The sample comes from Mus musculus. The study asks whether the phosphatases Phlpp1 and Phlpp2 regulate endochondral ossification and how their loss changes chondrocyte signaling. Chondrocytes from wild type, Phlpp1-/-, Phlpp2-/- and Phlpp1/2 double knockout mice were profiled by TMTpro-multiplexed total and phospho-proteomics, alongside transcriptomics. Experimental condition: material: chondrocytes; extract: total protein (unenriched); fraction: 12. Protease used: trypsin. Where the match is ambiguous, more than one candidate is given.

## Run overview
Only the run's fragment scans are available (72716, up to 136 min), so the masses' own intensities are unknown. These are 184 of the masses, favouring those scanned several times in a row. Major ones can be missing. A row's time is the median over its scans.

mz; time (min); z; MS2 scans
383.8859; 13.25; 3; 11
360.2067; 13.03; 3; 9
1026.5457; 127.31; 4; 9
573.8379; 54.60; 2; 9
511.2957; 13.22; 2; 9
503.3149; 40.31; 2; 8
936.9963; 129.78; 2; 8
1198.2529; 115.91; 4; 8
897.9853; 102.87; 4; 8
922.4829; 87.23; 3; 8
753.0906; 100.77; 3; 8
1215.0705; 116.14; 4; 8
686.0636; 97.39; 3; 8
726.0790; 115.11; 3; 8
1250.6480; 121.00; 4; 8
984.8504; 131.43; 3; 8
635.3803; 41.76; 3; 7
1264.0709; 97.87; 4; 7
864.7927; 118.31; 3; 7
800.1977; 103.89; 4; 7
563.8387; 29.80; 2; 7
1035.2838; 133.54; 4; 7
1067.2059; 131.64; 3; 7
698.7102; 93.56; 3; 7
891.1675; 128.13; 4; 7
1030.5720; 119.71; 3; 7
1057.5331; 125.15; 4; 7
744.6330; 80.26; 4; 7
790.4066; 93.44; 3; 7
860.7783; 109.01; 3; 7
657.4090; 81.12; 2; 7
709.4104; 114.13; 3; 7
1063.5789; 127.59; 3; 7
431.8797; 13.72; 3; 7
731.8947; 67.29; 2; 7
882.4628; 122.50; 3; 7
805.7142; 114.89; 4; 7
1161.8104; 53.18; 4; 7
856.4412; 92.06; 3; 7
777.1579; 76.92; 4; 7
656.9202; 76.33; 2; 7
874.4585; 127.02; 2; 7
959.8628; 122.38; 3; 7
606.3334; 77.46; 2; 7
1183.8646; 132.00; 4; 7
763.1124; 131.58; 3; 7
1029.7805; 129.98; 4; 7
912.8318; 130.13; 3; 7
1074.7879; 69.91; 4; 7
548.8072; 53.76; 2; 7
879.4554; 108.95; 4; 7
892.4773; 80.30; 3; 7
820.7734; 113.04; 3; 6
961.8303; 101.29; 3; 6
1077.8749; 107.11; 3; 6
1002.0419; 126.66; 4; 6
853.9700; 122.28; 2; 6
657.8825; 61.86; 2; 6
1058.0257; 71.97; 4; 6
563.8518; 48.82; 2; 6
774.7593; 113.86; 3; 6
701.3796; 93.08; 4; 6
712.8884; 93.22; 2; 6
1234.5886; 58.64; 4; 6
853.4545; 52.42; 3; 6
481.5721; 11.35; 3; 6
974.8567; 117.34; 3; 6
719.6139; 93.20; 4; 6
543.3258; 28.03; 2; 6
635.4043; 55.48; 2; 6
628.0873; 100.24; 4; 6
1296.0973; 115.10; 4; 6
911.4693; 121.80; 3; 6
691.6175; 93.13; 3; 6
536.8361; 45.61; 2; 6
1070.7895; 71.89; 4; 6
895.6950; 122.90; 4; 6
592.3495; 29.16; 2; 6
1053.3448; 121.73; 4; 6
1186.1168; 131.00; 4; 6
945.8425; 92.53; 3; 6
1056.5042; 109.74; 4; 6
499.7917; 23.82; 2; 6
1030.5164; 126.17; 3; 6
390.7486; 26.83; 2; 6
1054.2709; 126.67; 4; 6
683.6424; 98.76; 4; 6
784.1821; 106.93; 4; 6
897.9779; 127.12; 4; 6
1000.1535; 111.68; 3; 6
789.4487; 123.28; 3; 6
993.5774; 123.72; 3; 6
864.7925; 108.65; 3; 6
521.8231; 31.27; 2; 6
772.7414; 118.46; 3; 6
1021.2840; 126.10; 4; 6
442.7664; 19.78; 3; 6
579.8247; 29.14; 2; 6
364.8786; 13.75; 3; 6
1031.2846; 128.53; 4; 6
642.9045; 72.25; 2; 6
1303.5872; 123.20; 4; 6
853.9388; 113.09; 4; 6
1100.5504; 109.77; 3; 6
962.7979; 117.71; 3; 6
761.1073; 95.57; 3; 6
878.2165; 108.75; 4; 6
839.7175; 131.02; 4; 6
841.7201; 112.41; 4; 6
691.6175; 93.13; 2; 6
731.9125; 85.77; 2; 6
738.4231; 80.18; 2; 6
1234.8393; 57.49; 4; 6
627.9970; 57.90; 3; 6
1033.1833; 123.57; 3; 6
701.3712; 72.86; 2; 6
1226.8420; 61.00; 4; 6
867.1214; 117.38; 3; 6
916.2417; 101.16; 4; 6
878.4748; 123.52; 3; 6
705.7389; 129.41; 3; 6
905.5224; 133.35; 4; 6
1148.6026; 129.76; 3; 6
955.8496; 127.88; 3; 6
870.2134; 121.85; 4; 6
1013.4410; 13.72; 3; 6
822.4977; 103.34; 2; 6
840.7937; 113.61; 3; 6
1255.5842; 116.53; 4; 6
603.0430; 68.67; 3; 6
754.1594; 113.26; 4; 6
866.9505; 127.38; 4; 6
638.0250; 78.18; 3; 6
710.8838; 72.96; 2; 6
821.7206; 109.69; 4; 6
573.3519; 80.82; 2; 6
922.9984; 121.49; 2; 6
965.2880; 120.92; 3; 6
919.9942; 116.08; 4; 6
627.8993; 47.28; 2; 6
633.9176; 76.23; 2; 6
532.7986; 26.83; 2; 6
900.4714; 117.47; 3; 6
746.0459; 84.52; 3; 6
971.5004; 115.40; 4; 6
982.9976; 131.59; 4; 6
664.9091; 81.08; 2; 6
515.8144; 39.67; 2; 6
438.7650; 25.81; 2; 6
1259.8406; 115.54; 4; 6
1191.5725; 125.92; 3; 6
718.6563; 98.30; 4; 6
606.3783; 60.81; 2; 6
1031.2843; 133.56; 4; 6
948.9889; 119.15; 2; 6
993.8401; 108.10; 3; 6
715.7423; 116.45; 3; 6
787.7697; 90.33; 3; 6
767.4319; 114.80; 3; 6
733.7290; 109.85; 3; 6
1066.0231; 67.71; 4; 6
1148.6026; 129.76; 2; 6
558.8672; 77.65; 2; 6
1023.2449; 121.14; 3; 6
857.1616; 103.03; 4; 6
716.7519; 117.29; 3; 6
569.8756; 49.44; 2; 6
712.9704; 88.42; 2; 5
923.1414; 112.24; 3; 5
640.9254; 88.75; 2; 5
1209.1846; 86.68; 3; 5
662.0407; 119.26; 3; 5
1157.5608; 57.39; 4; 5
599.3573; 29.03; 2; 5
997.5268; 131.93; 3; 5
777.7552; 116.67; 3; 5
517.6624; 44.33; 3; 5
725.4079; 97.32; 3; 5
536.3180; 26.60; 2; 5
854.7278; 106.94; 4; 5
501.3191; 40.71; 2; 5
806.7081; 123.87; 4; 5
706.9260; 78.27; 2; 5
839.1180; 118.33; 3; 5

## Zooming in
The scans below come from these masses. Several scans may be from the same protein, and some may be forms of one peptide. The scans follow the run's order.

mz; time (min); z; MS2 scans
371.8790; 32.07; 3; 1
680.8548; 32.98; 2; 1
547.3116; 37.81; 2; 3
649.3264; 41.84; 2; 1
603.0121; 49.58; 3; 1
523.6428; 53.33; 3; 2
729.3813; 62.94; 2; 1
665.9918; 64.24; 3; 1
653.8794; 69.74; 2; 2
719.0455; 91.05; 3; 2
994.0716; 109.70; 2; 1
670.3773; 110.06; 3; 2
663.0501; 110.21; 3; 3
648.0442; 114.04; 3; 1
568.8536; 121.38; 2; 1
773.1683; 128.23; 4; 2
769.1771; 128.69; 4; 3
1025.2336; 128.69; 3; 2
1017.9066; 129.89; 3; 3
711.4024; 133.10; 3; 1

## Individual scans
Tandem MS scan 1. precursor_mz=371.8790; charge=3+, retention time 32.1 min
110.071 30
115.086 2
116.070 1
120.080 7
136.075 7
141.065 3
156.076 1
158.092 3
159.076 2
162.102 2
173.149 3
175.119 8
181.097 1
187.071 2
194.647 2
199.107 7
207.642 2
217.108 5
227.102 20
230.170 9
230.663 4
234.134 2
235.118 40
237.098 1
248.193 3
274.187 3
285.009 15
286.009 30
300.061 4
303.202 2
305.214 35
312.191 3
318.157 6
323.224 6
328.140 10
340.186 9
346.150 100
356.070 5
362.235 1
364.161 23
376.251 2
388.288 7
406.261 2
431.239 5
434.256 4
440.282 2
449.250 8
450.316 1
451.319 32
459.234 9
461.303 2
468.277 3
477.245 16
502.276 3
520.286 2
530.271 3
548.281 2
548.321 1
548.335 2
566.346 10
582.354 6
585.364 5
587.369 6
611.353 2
Marked peaks: 451.32 y1, 566.35 y2, 235.12 b2, 364.16 b3, 477.25 b4, 548.28 b5, 548.34 y2-H2O, 217.11 b2-H2O, 346.15 b3-H2O, 459.23 b4-H2O, 530.27 b5-H2O, 449.25 a4, 520.29 a5, 159.08 int AD-CO, 187.07 int AD, 199.11 int PE-CO, 227.10 int PE, 340.19 int PEL, 110.07 imm(H), 305.21 whole tag
Proposed sequence: HPELADK[+304.2071] - probable, 95%
Protein: Small ribosomal subunit protein eS10 (Rps10, P63325)

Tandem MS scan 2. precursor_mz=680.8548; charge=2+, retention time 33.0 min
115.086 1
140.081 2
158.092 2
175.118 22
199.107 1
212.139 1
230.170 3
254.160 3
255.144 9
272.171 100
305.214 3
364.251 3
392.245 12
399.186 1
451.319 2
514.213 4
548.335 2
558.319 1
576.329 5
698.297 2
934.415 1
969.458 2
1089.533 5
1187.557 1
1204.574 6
Marked peaks: 175.12 y1, 272.17 y2, 969.46 y9, 392.25 b1, 576.33 b3, 1089.53 b8, 158.09 y1-NH3, 254.16 y2-H2O, 255.14 y2-NH3, 558.32 b3-H2O, 364.25 a1, 548.34 a3, 199.11 int PT, 399.19 int PTAE, 514.21 int PTAED, 305.21 whole tag
Proposed sequence: [+304.2071]-SPSPTAEDPR - probable, 90%
Protein: Metastasis-associated protein MTA3 (Mta3, Q924K8)

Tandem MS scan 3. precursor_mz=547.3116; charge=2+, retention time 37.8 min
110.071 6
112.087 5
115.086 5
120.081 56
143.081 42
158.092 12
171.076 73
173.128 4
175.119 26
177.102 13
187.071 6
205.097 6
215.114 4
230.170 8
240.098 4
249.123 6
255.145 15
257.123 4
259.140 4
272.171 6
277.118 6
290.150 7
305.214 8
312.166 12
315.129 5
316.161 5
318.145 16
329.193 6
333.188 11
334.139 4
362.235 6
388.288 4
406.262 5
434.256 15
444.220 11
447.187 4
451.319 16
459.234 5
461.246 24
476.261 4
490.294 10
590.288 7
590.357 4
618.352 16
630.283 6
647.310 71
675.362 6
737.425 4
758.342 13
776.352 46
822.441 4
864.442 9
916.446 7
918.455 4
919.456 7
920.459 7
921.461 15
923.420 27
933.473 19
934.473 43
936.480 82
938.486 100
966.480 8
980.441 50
Marked peaks: 175.12 y1, 272.17 y2, 329.19 y3, 476.26 y4, 362.24 b1, 490.29 b2, 618.35 b3, 822.44 b5, 158.09 y1-NH3, 255.15 y2-NH3, 312.17 y3-NH3, 459.23 y4-NH3, 590.36 a3, 112.09 imm(R-NH3), 120.08 imm(F), 305.21 whole tag
Proposed sequence: [+304.2071]-GQQFGPR - probable, 90%
Protein: Next to BRCA1 gene 1 protein (Nbr1, P97432)

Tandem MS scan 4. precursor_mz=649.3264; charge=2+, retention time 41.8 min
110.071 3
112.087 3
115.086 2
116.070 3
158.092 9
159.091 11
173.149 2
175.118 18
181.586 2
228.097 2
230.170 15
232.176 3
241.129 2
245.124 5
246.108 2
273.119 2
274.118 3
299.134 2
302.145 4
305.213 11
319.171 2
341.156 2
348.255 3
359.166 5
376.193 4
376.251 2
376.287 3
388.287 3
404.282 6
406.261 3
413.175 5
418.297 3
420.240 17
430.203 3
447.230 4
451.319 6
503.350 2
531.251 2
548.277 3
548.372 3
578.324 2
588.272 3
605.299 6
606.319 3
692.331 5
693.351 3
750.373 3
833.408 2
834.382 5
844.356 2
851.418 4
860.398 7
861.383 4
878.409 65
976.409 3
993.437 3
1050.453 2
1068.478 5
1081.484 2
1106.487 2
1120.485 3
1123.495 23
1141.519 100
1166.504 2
Marked peaks: 175.12 y1, 319.17 y3, 376.19 y4, 447.23 y5, 548.28 y6, 605.30 y7, 692.33 y8, 878.41 y9, 420.24 b1, 606.32 b2, 693.35 b3, 750.37 b4, 851.42 b5, 158.09 y1-NH3, 245.12 y2-NH3, 302.15 y3-NH3, 359.17 y4-NH3, 430.20 y5-NH3, 531.25 y6-NH3, 588.27 y7-NH3, 860.40 y9-H2O, 861.38 y9-NH3, 833.41 b5-H2O, 578.32 a2, 228.10 int SGT-H2O, 246.11 int SGT, 273.12 int AGGS, 274.12 int WS, 112.09 imm(R-NH3), 159.09 imm(W), 305.21 whole tag
Proposed sequence: [+304.2071]-DWSGTAGGSR - secure, 99%
Protein: Protein PRRC2B (Prrc2b, Q7TPM1)

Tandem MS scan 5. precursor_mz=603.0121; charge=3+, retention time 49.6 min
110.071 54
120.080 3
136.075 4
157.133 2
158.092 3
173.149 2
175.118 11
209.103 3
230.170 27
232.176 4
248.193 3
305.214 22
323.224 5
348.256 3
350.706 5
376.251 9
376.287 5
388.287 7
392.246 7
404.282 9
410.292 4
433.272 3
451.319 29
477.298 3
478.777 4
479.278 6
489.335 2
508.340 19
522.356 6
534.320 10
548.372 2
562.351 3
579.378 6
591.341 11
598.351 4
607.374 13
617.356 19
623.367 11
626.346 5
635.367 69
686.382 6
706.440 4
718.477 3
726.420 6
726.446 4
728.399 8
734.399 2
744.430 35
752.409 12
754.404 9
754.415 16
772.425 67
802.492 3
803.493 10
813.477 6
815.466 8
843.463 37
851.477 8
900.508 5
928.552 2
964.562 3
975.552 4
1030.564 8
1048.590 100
Marked peaks: 451.32 y1, 508.34 y2, 623.37 y3, 752.41 y4, 851.48 y5, 964.56 y6, 376.25 b1, 477.30 b2, 534.32 b3, 635.37 b4, 772.43 b5, 843.46 b6, 478.78 b7(2+), 734.40 y4-H2O, 617.36 b4-H2O, 754.42 b5-H2O, 348.26 a1, 607.37 a4, 744.43 a5, 815.47 a6, 209.10 int HA, 110.07 imm(H), 305.21 whole tag
Proposed sequence: [+304.2071]-ATGTHALVEDGK[+304.2071] - secure, 99%
Protein: Pyrroline-5-carboxylate reductase 2 (Pycr2, Q922Q4)

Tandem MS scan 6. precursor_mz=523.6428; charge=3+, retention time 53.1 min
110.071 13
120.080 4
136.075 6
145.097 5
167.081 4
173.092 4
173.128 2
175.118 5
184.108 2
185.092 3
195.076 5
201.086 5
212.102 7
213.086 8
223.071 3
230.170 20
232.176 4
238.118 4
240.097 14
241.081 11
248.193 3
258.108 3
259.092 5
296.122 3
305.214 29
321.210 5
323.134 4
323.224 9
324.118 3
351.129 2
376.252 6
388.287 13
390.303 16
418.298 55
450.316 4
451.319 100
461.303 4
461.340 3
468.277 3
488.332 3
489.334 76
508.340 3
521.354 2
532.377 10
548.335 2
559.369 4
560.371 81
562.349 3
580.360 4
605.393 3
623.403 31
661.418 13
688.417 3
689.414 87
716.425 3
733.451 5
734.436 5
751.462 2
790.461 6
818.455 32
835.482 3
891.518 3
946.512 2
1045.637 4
Marked peaks: 451.32 y1, 623.40 y3, 751.46 y4, 418.30 b1, 489.33 b2, 560.37 b3, 689.41 b4, 818.46 b5, 946.51 b6, 605.39 y3-H2O, 733.45 y4-H2O, 734.44 y4-NH3, 390.30 a1, 461.34 a2, 532.38 a3, 661.42 a4, 790.46 a5, 145.10 int TA-CO, 173.09 int TA, 201.09 int AE, 240.10 int EQ-H2O, 241.08 int EE-H2O, 258.11 int EQ, 259.09 int EE, 305.21 whole tag
Proposed sequence: [+304.2071]-IAAEEQTAK[+304.2071] - secure, 99%
Protein: PRKR-interacting protein 1 (Prkrip1, Q9CWV6)

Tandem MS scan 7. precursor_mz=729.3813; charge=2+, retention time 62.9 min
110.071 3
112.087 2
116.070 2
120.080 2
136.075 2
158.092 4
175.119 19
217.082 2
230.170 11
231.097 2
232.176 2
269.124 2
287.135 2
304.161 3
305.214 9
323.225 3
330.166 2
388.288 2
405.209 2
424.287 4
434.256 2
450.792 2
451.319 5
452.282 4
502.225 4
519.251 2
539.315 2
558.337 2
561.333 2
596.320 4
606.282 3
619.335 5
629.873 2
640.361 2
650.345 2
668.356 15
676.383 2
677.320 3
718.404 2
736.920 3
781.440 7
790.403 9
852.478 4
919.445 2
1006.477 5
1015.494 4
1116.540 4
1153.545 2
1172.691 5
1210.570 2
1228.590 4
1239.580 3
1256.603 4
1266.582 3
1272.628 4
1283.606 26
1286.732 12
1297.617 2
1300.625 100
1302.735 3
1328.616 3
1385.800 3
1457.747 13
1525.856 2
Marked peaks: 175.12 y1, 304.16 y2, 405.21 y3, 519.25 y4, 606.28 y5, 677.32 y6, 790.40 y7, 919.45 y8, 1006.48 y9, 452.28 b1, 539.32 b2, 668.36 b3, 781.44 b4, 852.48 b5, 158.09 y1-NH3, 287.14 y2-NH3, 502.23 y4-NH3, 650.35 b3-H2O, 424.29 a1, 640.36 a3, 1457.75 prec, 330.17 int SEI, 112.09 imm(R-NH3), 120.08 imm(F), 305.21 whole tag
Proposed sequence: [+304.2071]-FSEIASNTER - secure, 99%
Protein: Chitinase-3-like protein 1 (Chi3l1, Q61362)

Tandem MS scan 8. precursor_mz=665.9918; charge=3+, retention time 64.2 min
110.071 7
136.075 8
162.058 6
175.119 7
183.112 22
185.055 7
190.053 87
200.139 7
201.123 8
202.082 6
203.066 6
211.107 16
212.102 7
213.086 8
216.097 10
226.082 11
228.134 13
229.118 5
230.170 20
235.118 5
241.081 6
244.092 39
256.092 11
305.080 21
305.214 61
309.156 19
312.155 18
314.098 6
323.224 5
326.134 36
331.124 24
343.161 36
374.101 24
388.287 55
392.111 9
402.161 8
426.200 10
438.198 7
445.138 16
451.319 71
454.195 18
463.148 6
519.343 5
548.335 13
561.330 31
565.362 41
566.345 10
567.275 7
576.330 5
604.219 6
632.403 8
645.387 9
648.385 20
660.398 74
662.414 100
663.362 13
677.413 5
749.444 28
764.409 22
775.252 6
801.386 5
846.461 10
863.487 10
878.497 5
Marked peaks: 451.32 y1, 565.36 y2, 662.41 y3, 749.44 y4, 863.49 y5, 190.05 b1, 305.08 b2, 392.11 b3, 463.15 b4, 548.34 y2-NH3, 645.39 y3-NH3, 241.08 b2-CH4SO, 374.10 b3-H2O, 445.14 b4-H2O, 775.25 b7-H2O, 162.06 a1, 331.12 int SQD, 343.16 int DIN, 402.16 int ASQD, 305.21 whole tag
Proposed sequence: [+42.0106]-M[+15.9949]DSASQDINLNSPNK[+304.2071] - secure, 99%
Protein: Tumor protein D54 (Tpd52l2, Q9CYZ2)

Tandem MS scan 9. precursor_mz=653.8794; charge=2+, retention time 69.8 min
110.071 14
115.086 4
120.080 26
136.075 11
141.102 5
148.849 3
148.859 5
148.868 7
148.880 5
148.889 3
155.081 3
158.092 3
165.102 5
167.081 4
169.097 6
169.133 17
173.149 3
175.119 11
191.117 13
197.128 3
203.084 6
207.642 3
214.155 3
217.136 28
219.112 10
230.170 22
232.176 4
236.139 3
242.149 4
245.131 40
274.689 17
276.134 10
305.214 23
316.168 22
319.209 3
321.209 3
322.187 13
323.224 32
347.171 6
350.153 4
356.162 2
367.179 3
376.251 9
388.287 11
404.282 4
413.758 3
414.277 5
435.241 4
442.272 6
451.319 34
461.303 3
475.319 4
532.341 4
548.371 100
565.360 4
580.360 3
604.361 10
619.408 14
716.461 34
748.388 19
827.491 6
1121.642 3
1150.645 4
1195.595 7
Marked peaks: 451.32 y1, 548.37 y2, 619.41 y3, 716.46 y4, 245.13 b2, 316.17 b3, 827.49 y5-NH3, 217.14 a2, 141.10 int PA-CO, 169.10 int PA, 191.12 int AF-CO, 203.08 int MA, 219.11 int AF, 276.13 int FQ, 347.17 int AFQ, 350.15 int MAF, 120.08 imm(F), 305.21 whole tag
Proposed sequence: LMAFQPAPK[+304.2071] - secure, 99%
Protein: Pyrroline-5-carboxylate reductase 2 (Pycr2, Q922Q4)

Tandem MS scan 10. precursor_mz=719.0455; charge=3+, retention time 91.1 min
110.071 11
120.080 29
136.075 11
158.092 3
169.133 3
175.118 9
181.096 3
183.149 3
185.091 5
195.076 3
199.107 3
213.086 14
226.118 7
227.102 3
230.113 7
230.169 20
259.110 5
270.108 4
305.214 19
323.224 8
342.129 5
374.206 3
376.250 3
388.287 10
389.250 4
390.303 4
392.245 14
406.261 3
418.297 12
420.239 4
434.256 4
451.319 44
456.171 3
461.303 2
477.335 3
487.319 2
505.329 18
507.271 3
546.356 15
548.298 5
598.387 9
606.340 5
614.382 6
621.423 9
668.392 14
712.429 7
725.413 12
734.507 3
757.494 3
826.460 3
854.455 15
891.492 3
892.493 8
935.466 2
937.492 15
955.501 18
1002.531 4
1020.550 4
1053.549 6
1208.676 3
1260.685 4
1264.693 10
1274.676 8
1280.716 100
Marked peaks: 451.32 y1, 598.39 y2, 712.43 y3, 1053.55 y6, 392.25 b1, 505.33 b2, 668.39 b3, 725.41 b4, 854.46 b5, 955.50 b6, 487.32 b2-H2O, 937.49 b6-H2O, 477.34 a2, 826.46 a5, 342.13 int PDE, 456.17 int PDEN, 120.08 imm(F), 136.08 imm(Y), 305.21 whole tag
Proposed sequence: [+304.2071]-SIYGETFPDENFK[+304.2071] - secure, 99%
Protein: Peptidyl-prolyl cis-trans isomerase C (Ppic, P30412)

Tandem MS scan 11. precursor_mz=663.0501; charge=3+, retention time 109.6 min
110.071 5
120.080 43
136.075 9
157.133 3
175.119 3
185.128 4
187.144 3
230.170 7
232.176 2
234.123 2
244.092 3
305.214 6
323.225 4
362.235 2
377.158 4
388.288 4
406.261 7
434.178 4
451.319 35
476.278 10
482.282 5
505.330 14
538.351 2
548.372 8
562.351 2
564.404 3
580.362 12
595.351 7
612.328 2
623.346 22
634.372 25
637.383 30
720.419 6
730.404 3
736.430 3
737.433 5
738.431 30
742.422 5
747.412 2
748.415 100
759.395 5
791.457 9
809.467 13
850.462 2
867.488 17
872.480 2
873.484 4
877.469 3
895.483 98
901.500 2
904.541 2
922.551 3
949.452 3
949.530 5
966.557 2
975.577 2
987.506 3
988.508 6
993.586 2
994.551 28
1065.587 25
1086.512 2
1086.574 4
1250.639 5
Marked peaks: 451.32 y1, 580.36 y2, 637.38 y3, 738.43 y4, 809.47 y5, 922.55 y6, 993.59 y7, 406.26 b1, 505.33 b2, 634.37 b3, 748.42 b4, 895.48 b5, 994.55 b6, 1065.59 b7, 562.35 y2-H2O, 720.42 y4-H2O, 904.54 y6-H2O, 975.58 y7-H2O, 730.40 b4-H2O, 877.47 b5-H2O, 867.49 a5, 966.56 a6, 157.13 int AL-CO, 185.13 int AL, 244.09 int EN, 120.08 imm(F), 305.21 whole tag
Proposed sequence: [+304.2071]-TVENFVALATGEK[+304.2071] - secure, 99%
Protein: Peptidyl-prolyl cis-trans isomerase C (Ppic, P30412)

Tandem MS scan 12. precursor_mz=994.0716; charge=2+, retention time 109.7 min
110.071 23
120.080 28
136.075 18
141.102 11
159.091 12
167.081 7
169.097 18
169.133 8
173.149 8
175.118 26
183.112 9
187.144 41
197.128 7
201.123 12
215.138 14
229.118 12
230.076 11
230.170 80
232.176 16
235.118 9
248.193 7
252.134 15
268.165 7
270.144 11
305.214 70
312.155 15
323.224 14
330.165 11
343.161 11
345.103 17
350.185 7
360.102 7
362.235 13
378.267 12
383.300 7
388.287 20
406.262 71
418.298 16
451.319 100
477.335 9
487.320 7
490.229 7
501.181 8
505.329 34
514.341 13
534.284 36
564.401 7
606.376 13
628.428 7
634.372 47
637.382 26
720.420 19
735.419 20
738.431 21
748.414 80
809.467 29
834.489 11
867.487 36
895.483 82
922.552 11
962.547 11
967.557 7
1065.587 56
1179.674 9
Same neutral mass as scan 11, in a different charge state and at about the same time. Shared peaks include scan 11's b4, b5, b7, y1, y3, y4, y5 and y6.
Marked peaks: 451.32 y1, 637.38 y3, 738.43 y4, 809.47 y5, 922.55 y6, 406.26 b1, 505.33 b2, 634.37 b3, 748.41 b4, 895.48 b5, 1065.59 b7, 720.42 y4-H2O, 487.32 b2-H2O, 378.27 a1, 477.34 a2, 606.38 a3, 867.49 a5, 201.12 int VE-CO, 229.12 int VE, 343.16 int VEN, 490.23 int VENF, 120.08 imm(F), 305.21 whole tag
Proposed sequence: [+304.2071]-TVENFVALATGEK[+304.2071] - secure, 99%
Protein: Peptidyl-prolyl cis-trans isomerase C (Ppic, P30412)

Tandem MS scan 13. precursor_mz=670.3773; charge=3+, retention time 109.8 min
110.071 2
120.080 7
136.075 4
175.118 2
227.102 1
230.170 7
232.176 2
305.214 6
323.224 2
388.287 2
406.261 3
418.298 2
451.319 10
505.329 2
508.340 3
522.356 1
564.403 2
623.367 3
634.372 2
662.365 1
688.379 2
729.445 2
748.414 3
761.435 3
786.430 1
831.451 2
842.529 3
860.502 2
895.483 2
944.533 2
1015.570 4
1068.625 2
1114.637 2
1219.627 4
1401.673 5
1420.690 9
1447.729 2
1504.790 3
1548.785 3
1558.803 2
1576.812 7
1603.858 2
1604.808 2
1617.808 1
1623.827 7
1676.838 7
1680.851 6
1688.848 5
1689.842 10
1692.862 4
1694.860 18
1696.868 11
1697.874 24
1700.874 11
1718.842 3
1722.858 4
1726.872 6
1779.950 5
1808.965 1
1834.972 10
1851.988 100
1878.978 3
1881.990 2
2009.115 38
Marked peaks: 451.32 y1, 831.45 y5, 944.53 y6, 1015.57 y7, 1114.64 y8, 688.38 y10(2+), 1504.79 y11, 1603.86 y12, 406.26 b1, 505.33 b2, 634.37 b3, 748.41 b4, 895.48 b5, 1558.80 b12, 2009.12 prec, 120.08 imm(F), 305.21 whole tag
Proposed sequence: [+304.2071]-TVENFVALATGEK[+304.2071] + a sodium ion in place of a proton (+21.982 Da) (site open) - uncertain, 40%; or none of these - uncertain, 60%
Protein: Peptidyl-prolyl cis-trans isomerase C (Ppic, P30412), if the peptide is right

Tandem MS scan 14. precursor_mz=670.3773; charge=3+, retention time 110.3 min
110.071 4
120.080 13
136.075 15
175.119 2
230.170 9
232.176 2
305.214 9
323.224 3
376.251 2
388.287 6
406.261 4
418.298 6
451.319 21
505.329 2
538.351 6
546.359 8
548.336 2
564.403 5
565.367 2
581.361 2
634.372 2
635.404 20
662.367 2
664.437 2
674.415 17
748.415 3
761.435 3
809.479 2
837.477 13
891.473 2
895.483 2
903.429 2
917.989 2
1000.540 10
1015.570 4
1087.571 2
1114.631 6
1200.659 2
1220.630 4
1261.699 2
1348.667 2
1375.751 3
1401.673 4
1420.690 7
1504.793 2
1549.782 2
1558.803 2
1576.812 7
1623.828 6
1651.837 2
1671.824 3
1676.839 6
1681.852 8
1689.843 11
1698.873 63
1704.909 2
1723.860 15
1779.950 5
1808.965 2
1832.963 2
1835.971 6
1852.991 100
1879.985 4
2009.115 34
Marked peaks: nothing assigned
Proposed sequence: unknown

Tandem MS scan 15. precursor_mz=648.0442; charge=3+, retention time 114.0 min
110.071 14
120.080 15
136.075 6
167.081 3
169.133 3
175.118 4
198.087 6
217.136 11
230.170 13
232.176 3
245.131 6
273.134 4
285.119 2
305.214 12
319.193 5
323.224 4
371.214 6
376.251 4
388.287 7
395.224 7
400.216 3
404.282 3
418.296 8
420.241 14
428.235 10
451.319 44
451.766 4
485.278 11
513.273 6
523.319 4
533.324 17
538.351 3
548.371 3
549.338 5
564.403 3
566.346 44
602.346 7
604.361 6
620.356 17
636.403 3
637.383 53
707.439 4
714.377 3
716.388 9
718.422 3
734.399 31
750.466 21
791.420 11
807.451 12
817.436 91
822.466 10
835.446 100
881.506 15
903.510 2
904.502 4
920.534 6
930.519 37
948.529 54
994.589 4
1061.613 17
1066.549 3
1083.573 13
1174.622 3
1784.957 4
Marked peaks: 451.32 y1, 566.35 y2, 637.38 y3, 319.19 y3(2+), 750.47 y4, 881.51 y5, 994.59 y6, 420.24 b1, 533.32 b2, 620.36 b3, 734.40 b4, 835.45 b5, 948.53 b6, 1061.61 b7, 602.35 b3-H2O, 716.39 b4-H2O, 817.44 b5-H2O, 930.52 b6-H2O, 807.45 a5, 920.53 a6, 217.14 int IM-CO, 245.13 int IM, 305.21 whole tag
Proposed sequence: [+304.2071]-DISNTLIMLADK[+304.2071] - secure, 99%
Protein: Metastasis-associated protein MTA3 (Mta3, Q924K8)

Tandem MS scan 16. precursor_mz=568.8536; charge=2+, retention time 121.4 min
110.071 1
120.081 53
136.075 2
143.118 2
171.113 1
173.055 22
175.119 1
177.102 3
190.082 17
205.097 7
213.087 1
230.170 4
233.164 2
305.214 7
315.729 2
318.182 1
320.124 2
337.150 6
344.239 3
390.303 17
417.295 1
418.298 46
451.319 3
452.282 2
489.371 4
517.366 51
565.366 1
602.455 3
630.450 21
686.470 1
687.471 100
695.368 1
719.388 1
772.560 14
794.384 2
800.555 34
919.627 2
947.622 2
Marked peaks: 190.08 y2, 337.15 y3, 418.30 b1, 517.37 b2, 630.45 b3, 687.47 b4, 800.56 b5, 947.62 b6, 173.06 y2-NH3, 320.12 y3-NH3, 390.30 a1, 489.37 a2, 602.46 a3, 772.56 a5, 919.63 a6, 143.12 int IG-CO, 171.11 int IG, 177.10 int FG-CO, 205.10 int FG, 318.18 int GLF, 120.08 imm(F), 305.21 whole tag
Proposed sequence: [+304.2071]-IVIGLFGN - secure, 99%
Protein: Peptidyl-prolyl cis-trans isomerase C (Ppic, P30412)

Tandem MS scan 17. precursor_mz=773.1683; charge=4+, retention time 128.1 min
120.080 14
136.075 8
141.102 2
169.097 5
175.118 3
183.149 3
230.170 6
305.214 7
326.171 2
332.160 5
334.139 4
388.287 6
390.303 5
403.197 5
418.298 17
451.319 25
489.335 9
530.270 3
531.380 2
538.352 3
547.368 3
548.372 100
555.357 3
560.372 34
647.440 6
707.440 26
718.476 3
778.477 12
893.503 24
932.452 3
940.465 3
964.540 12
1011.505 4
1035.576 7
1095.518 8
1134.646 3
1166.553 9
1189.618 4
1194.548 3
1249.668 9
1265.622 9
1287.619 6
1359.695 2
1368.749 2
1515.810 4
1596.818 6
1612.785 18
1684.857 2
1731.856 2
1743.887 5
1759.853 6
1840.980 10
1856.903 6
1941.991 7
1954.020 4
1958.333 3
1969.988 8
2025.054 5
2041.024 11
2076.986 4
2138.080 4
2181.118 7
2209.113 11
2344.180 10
Marked peaks: 451.32 y1, 548.37 y2, 647.44 y3, 718.48 y4, 418.30 b1, 489.34 b2, 560.37 b3, 707.44 b4, 778.48 b5, 893.50 b6, 964.54 b7, 1035.58 b8, 1134.65 b9, 1287.62 b10, 1612.79 b13, 1759.85 b14, 1856.90 b15, 1969.99 b16, 2041.02 b17, 2138.08 b18, 2209.11 b19, 390.30 a1, 1731.86 a14, 1941.99 a16, 2181.12 a19, 141.10 int AP-CO, 169.10 int AP, 326.17 int PID, 332.16 int PAY, 334.14 int FAD, 403.20 int APAY, 120.08 imm(F), 136.08 imm(Y), 305.21 whole tag
Proposed sequence: [+304.2071]-IAAFADAAVDPIDFPLAPAYAVPK[+304.2071] plus a calcium ion in place of two protons (+37.947 Da), site not determined - probable, 90%
Protein: Acetyl-CoA acetyltransferase, mitochondrial (Acat1, Q8QZT1)

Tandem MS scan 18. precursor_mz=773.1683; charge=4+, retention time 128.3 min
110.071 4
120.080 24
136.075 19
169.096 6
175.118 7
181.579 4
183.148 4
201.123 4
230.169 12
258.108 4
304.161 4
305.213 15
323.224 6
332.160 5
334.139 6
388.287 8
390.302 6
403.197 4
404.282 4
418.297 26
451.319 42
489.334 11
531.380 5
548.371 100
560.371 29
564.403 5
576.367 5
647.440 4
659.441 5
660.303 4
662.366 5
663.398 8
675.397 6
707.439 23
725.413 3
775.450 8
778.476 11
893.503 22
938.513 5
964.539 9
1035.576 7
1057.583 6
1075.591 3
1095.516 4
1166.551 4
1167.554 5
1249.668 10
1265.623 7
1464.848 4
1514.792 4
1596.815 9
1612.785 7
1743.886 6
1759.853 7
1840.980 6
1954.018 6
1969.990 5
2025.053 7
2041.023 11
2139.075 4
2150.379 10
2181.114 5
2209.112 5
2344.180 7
Same precursor as scan 17 and at about the same time. A modification may sit on another residue here, which would move the fragments between the two sites. Recurring here: that scan's b13, b14, b16, b17, b19, y1, y2 and y3.
Marked peaks: 451.32 y1, 548.37 y2, 647.44 y3, 1840.98 y14, 418.30 b1, 489.33 b2, 560.37 b3, 707.44 b4, 778.48 b5, 893.50 b6, 964.54 b7, 1035.58 b8, 1249.67 b10, 1612.79 b13, 1759.85 b14, 1969.99 b16, 2041.02 b17, 2209.11 b19, 390.30 a1, 2181.11 a19, 169.10 int AP, 258.11 int ADA, 332.16 int PAY, 334.14 int FAD, 403.20 int APAY, 120.08 imm(F), 136.08 imm(Y), 305.21 whole tag
Proposed sequence: [+304.2071]-IAAFADAAVDPIDFPLAPAYAVPK[+304.2071] plus a calcium ion in place of two protons (+37.947 Da), site not determined - probable, 90%
Protein: Acetyl-CoA acetyltransferase, mitochondrial (Acat1, Q8QZT1)

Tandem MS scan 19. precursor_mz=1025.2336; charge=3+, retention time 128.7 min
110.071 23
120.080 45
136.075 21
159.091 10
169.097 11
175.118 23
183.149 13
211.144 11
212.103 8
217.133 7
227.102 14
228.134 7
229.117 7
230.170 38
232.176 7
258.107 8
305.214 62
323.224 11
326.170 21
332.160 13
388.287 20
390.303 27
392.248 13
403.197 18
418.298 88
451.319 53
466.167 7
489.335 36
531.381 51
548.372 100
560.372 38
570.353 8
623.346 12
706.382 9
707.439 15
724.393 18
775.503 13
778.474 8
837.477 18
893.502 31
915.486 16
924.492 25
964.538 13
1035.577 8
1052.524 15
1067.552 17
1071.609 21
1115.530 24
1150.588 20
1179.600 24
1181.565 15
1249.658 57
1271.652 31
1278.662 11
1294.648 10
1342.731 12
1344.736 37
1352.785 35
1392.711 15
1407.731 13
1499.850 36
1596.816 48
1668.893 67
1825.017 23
Marked peaks: nothing assigned
Proposed sequence: none found

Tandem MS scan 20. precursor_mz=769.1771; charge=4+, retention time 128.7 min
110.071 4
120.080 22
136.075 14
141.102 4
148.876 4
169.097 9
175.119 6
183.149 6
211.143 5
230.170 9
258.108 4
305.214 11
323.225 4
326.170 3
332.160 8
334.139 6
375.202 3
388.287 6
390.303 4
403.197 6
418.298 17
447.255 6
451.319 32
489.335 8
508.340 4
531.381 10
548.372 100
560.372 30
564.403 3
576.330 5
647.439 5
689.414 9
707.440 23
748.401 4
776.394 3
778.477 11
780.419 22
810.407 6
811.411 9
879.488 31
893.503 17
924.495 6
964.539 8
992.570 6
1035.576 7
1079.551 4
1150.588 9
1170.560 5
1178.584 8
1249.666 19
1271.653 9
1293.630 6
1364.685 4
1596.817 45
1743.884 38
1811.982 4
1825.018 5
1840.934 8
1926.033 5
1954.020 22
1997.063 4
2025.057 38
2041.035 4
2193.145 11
Against scan 17, the neutral mass is about 15.96 Da lighter. The peaks in common include scan 17's b4, b5, b6, b7, b8, y1, y2 and y3. Moved by the same mass: that scan's b10 to 1271.65, b13 to 1596.82, b14 to 1743.88, b15 to 1840.93, b16 to 1954.02.
Marked peaks: 451.32 y1, 548.37 y2, 647.44 y3, 418.30 b1, 489.34 b2, 560.37 b3, 707.44 b4, 778.48 b5, 893.50 b6, 964.54 b7, 1035.58 b8, 1271.65 b10, 1596.82 b13, 1743.88 b14, 1840.93 b15, 1954.02 b16, 2025.06 b17, 2193.15 b19, 390.30 a1, 1926.03 a16, 1997.06 a17, 141.10 int AP-CO, 169.10 int AP, 183.15 int PI-CO, 211.14 int PI, 258.11 int ADA, 326.17 int PID, 332.16 int PAY, 334.14 int FAD, 403.20 int APAY, 120.08 imm(F), 136.08 imm(Y), 305.21 whole tag
Proposed sequence: [+304.2071]-IAAFADAAVDPIDFPLAPAYAVPK[+304.2071] plus a sodium ion in place of a proton (+21.982 Da), site not determined - probable, 90%
Protein: Acetyl-CoA acetyltransferase, mitochondrial (Acat1, Q8QZT1)

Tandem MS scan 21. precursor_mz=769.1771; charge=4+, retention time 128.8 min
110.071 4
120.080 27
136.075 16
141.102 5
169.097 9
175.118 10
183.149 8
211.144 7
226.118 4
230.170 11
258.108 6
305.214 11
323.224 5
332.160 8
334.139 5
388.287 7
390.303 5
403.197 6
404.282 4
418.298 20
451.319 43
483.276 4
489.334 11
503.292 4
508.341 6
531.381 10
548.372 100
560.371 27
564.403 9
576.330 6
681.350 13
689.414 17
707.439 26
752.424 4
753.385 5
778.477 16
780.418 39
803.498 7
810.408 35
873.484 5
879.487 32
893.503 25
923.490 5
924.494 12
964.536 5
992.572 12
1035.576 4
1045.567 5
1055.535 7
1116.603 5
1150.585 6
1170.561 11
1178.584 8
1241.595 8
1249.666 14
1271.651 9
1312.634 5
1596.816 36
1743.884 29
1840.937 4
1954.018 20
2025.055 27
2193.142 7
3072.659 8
The same precursor as scan 20 and at about the same time. The peaks in common include that scan's b13, b14, b15, b16, b17, b19, y1 and y2.
Marked peaks: 451.32 y1, 548.37 y2, 418.30 b1, 489.33 b2, 560.37 b3, 707.44 b4, 778.48 b5, 893.50 b6, 964.54 b7, 1035.58 b8, 1271.65 b10, 1596.82 b13, 1743.88 b14, 1840.94 b15, 1954.02 b16, 2025.06 b17, 2193.14 b19, 390.30 a1, 141.10 int AP-CO, 169.10 int AP, 183.15 int PI-CO, 211.14 int PI, 258.11 int ADA, 332.16 int PAY, 334.14 int FAD, 403.20 int APAY, 120.08 imm(F), 136.08 imm(Y), 305.21 whole tag
Proposed sequence: [+304.2071]-IAAFADAAVDPIDFPLAPAYAVPK[+304.2071] + a sodium ion in place of a proton (+21.982 Da) (site open) - probable, 90%
Protein: Acetyl-CoA acetyltransferase, mitochondrial (Acat1, Q8QZT1)

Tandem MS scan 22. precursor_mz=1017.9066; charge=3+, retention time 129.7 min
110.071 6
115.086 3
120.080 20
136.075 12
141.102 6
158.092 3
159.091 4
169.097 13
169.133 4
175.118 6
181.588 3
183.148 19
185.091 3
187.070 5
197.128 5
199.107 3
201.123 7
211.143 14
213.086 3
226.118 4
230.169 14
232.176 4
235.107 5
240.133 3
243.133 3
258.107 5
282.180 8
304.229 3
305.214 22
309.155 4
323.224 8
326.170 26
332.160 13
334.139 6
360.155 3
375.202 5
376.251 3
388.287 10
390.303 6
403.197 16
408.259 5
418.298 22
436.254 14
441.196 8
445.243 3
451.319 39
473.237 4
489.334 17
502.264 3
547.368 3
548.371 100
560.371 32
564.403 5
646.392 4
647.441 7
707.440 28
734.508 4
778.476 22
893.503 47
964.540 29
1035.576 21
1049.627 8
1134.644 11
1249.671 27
Compared with scan 20, this peptide measures about 21.98 Da lighter. Recurring here: scan 20's b4, b5, b6, b7, b8, y1, y2 and y3. Shifted by that mass: that scan's b10 to 1249.67.
Marked peaks: 451.32 y1, 548.37 y2, 647.44 y3, 1049.63 y7, 418.30 b1, 489.33 b2, 560.37 b3, 707.44 b4, 778.48 b5, 893.50 b6, 964.54 b7, 1035.58 b8, 1134.64 b9, 1249.67 b10, 390.30 a1, 141.10 int AP-CO, 169.10 int AP, 169.13 int VP-CO, 183.15 int PI-CO, 185.09 int DP-CO, 187.07 int AD, 197.13 int VP, 211.14 int PI, 213.09 int DP, 235.11 int AY, 240.13 int APA, 258.11 int ADA, 282.18 int PLA, 326.17 int DPI, 332.16 int PAY, 334.14 int FAD, 360.16 int DFP, 403.20 int APAY, 441.20 int DPID, 473.24 int PIDF, 502.26 int PAYAV, 120.08 imm(F), 136.08 imm(Y), 305.21 whole tag
Proposed sequence: [+304.2071]-IAAFADAAVDPIDFPLAPAYAVPK[+304.2071] - secure, 99%
Protein: Acetyl-CoA acetyltransferase, mitochondrial (Acat1, Q8QZT1)

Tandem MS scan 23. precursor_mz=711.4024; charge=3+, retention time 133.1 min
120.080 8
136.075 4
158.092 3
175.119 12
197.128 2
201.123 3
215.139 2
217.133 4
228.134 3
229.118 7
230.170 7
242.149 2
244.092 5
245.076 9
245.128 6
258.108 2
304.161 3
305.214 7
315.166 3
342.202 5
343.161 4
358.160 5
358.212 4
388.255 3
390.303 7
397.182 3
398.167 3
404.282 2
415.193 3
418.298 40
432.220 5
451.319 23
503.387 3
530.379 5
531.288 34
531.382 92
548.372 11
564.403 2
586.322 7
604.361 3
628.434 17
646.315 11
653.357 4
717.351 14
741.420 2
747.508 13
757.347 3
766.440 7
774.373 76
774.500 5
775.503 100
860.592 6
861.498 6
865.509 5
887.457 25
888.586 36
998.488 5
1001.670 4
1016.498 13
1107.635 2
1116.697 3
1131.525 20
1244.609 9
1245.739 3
Marked peaks: 175.12 y1, 304.16 y2, 432.22 y3, 531.29 y4, 646.32 y5, 717.35 y6, 774.37 y7, 887.46 y8, 1016.50 y9, 1131.53 y10, 1244.61 y11, 418.30 b1, 531.38 b2, 628.43 b3, 775.50 b4, 888.59 b5, 1001.67 b6, 1116.70 b7, 1245.74 b8, 158.09 y1-NH3, 415.19 y3-NH3, 757.35 y7-NH3, 998.49 y9-H2O, 390.30 a1, 503.39 a2, 747.51 a4, 860.59 a5, 201.12 int LD-CO, 217.13 int PF-CO, 228.13 int VQ, 229.12 int LD, 242.15 int IGA, 244.09 int GAD, 245.08 int DE, 245.13 int PF, 258.11 int QE, 342.20 int ILD, 343.16 int DVQ, 358.16 int LDE, 358.21 int IPF, 586.32 int PFILD, 120.08 imm(F), 305.21 whole tag
Proposed sequence: [+304.2071]-IIPFILDEIGADVQER - secure, 99%
Protein: Pyrroline-5-carboxylate reductase 2 (Pycr2, Q922Q4)

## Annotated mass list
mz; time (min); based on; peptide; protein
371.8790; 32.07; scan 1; HPELADK[+304.2071]; Rps10
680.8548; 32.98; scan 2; [+304.2071]-SPSPTAEDPR; Mta3
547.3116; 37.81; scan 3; [+304.2071]-GQQFGPR; Nbr1
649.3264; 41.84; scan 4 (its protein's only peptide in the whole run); [+304.2071]-DWSGTAGGSR; Prrc2b (rests on one peptide)
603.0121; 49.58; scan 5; [+304.2071]-ATGTHALVEDGK[+304.2071]; Pycr2
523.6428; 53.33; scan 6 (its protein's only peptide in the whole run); [+304.2071]-IAAEEQTAK[+304.2071]; Prkrip1 (rests on one peptide)
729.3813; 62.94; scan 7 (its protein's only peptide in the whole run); [+304.2071]-FSEIASNTER; Chi3l1 (rests on one peptide)
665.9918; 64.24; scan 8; [+42.0106]-M[+15.9949]DSASQDINLNSPNK[+304.2071]; Tpd52l2
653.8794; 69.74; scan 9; LMAFQPAPK[+304.2071]; Pycr2
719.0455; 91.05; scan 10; [+304.2071]-SIYGETFPDENFK[+304.2071]; Ppic
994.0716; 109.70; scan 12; [+304.2071]-TVENFVALATGEK[+304.2071]; Ppic
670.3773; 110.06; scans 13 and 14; [+304.2071]-TVENFVALATGEK[+304.2071] + a sodium ion in place of a proton (+21.982 Da) (site open) (only a guess); Ppic, if the peptide is right
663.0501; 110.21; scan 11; [+304.2071]-TVENFVALATGEK[+304.2071]; Ppic
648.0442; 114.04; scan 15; [+304.2071]-DISNTLIMLADK[+304.2071]; Mta3
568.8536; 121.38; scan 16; [+304.2071]-IVIGLFGN; Ppic
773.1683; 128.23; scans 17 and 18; [+304.2071]-IAAFADAAVDPIDFPLAPAYAVPK[+304.2071] with a calcium ion in place of two protons (+37.947 Da); the site is not settled; Acat1
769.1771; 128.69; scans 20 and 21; [+304.2071]-IAAFADAAVDPIDFPLAPAYAVPK[+304.2071] plus a sodium ion in place of a proton (+21.982 Da), site not determined; Acat1
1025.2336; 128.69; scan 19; not assigned; -
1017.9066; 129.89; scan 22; [+304.2071]-IAAFADAAVDPIDFPLAPAYAVPK[+304.2071]; Acat1
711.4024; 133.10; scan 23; [+304.2071]-IIPFILDEIGADVQER; Pycr2

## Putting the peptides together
- Scans 2 and 15: 2 peptides of Metastasis-associated protein MTA3 (Mta3, Q924K8). These scans cover residues 50-61 and 425-434 of its 591 residues.
- Scans 5, 9 and 23: 3 peptides of Pyrroline-5-carboxylate reductase 2 (Pycr2, Q922Q4). These scans cover residues 74-89, 108-116 and 136-147 of its 320 residues.
- Scans 10, 11, 12 and 16: 3 peptides of Peptidyl-prolyl cis-trans isomerase C (Ppic, P30412). These scans cover residues 54-61, 66-78 and 111-123 of its 212 residues. Scan 13 may belong here too.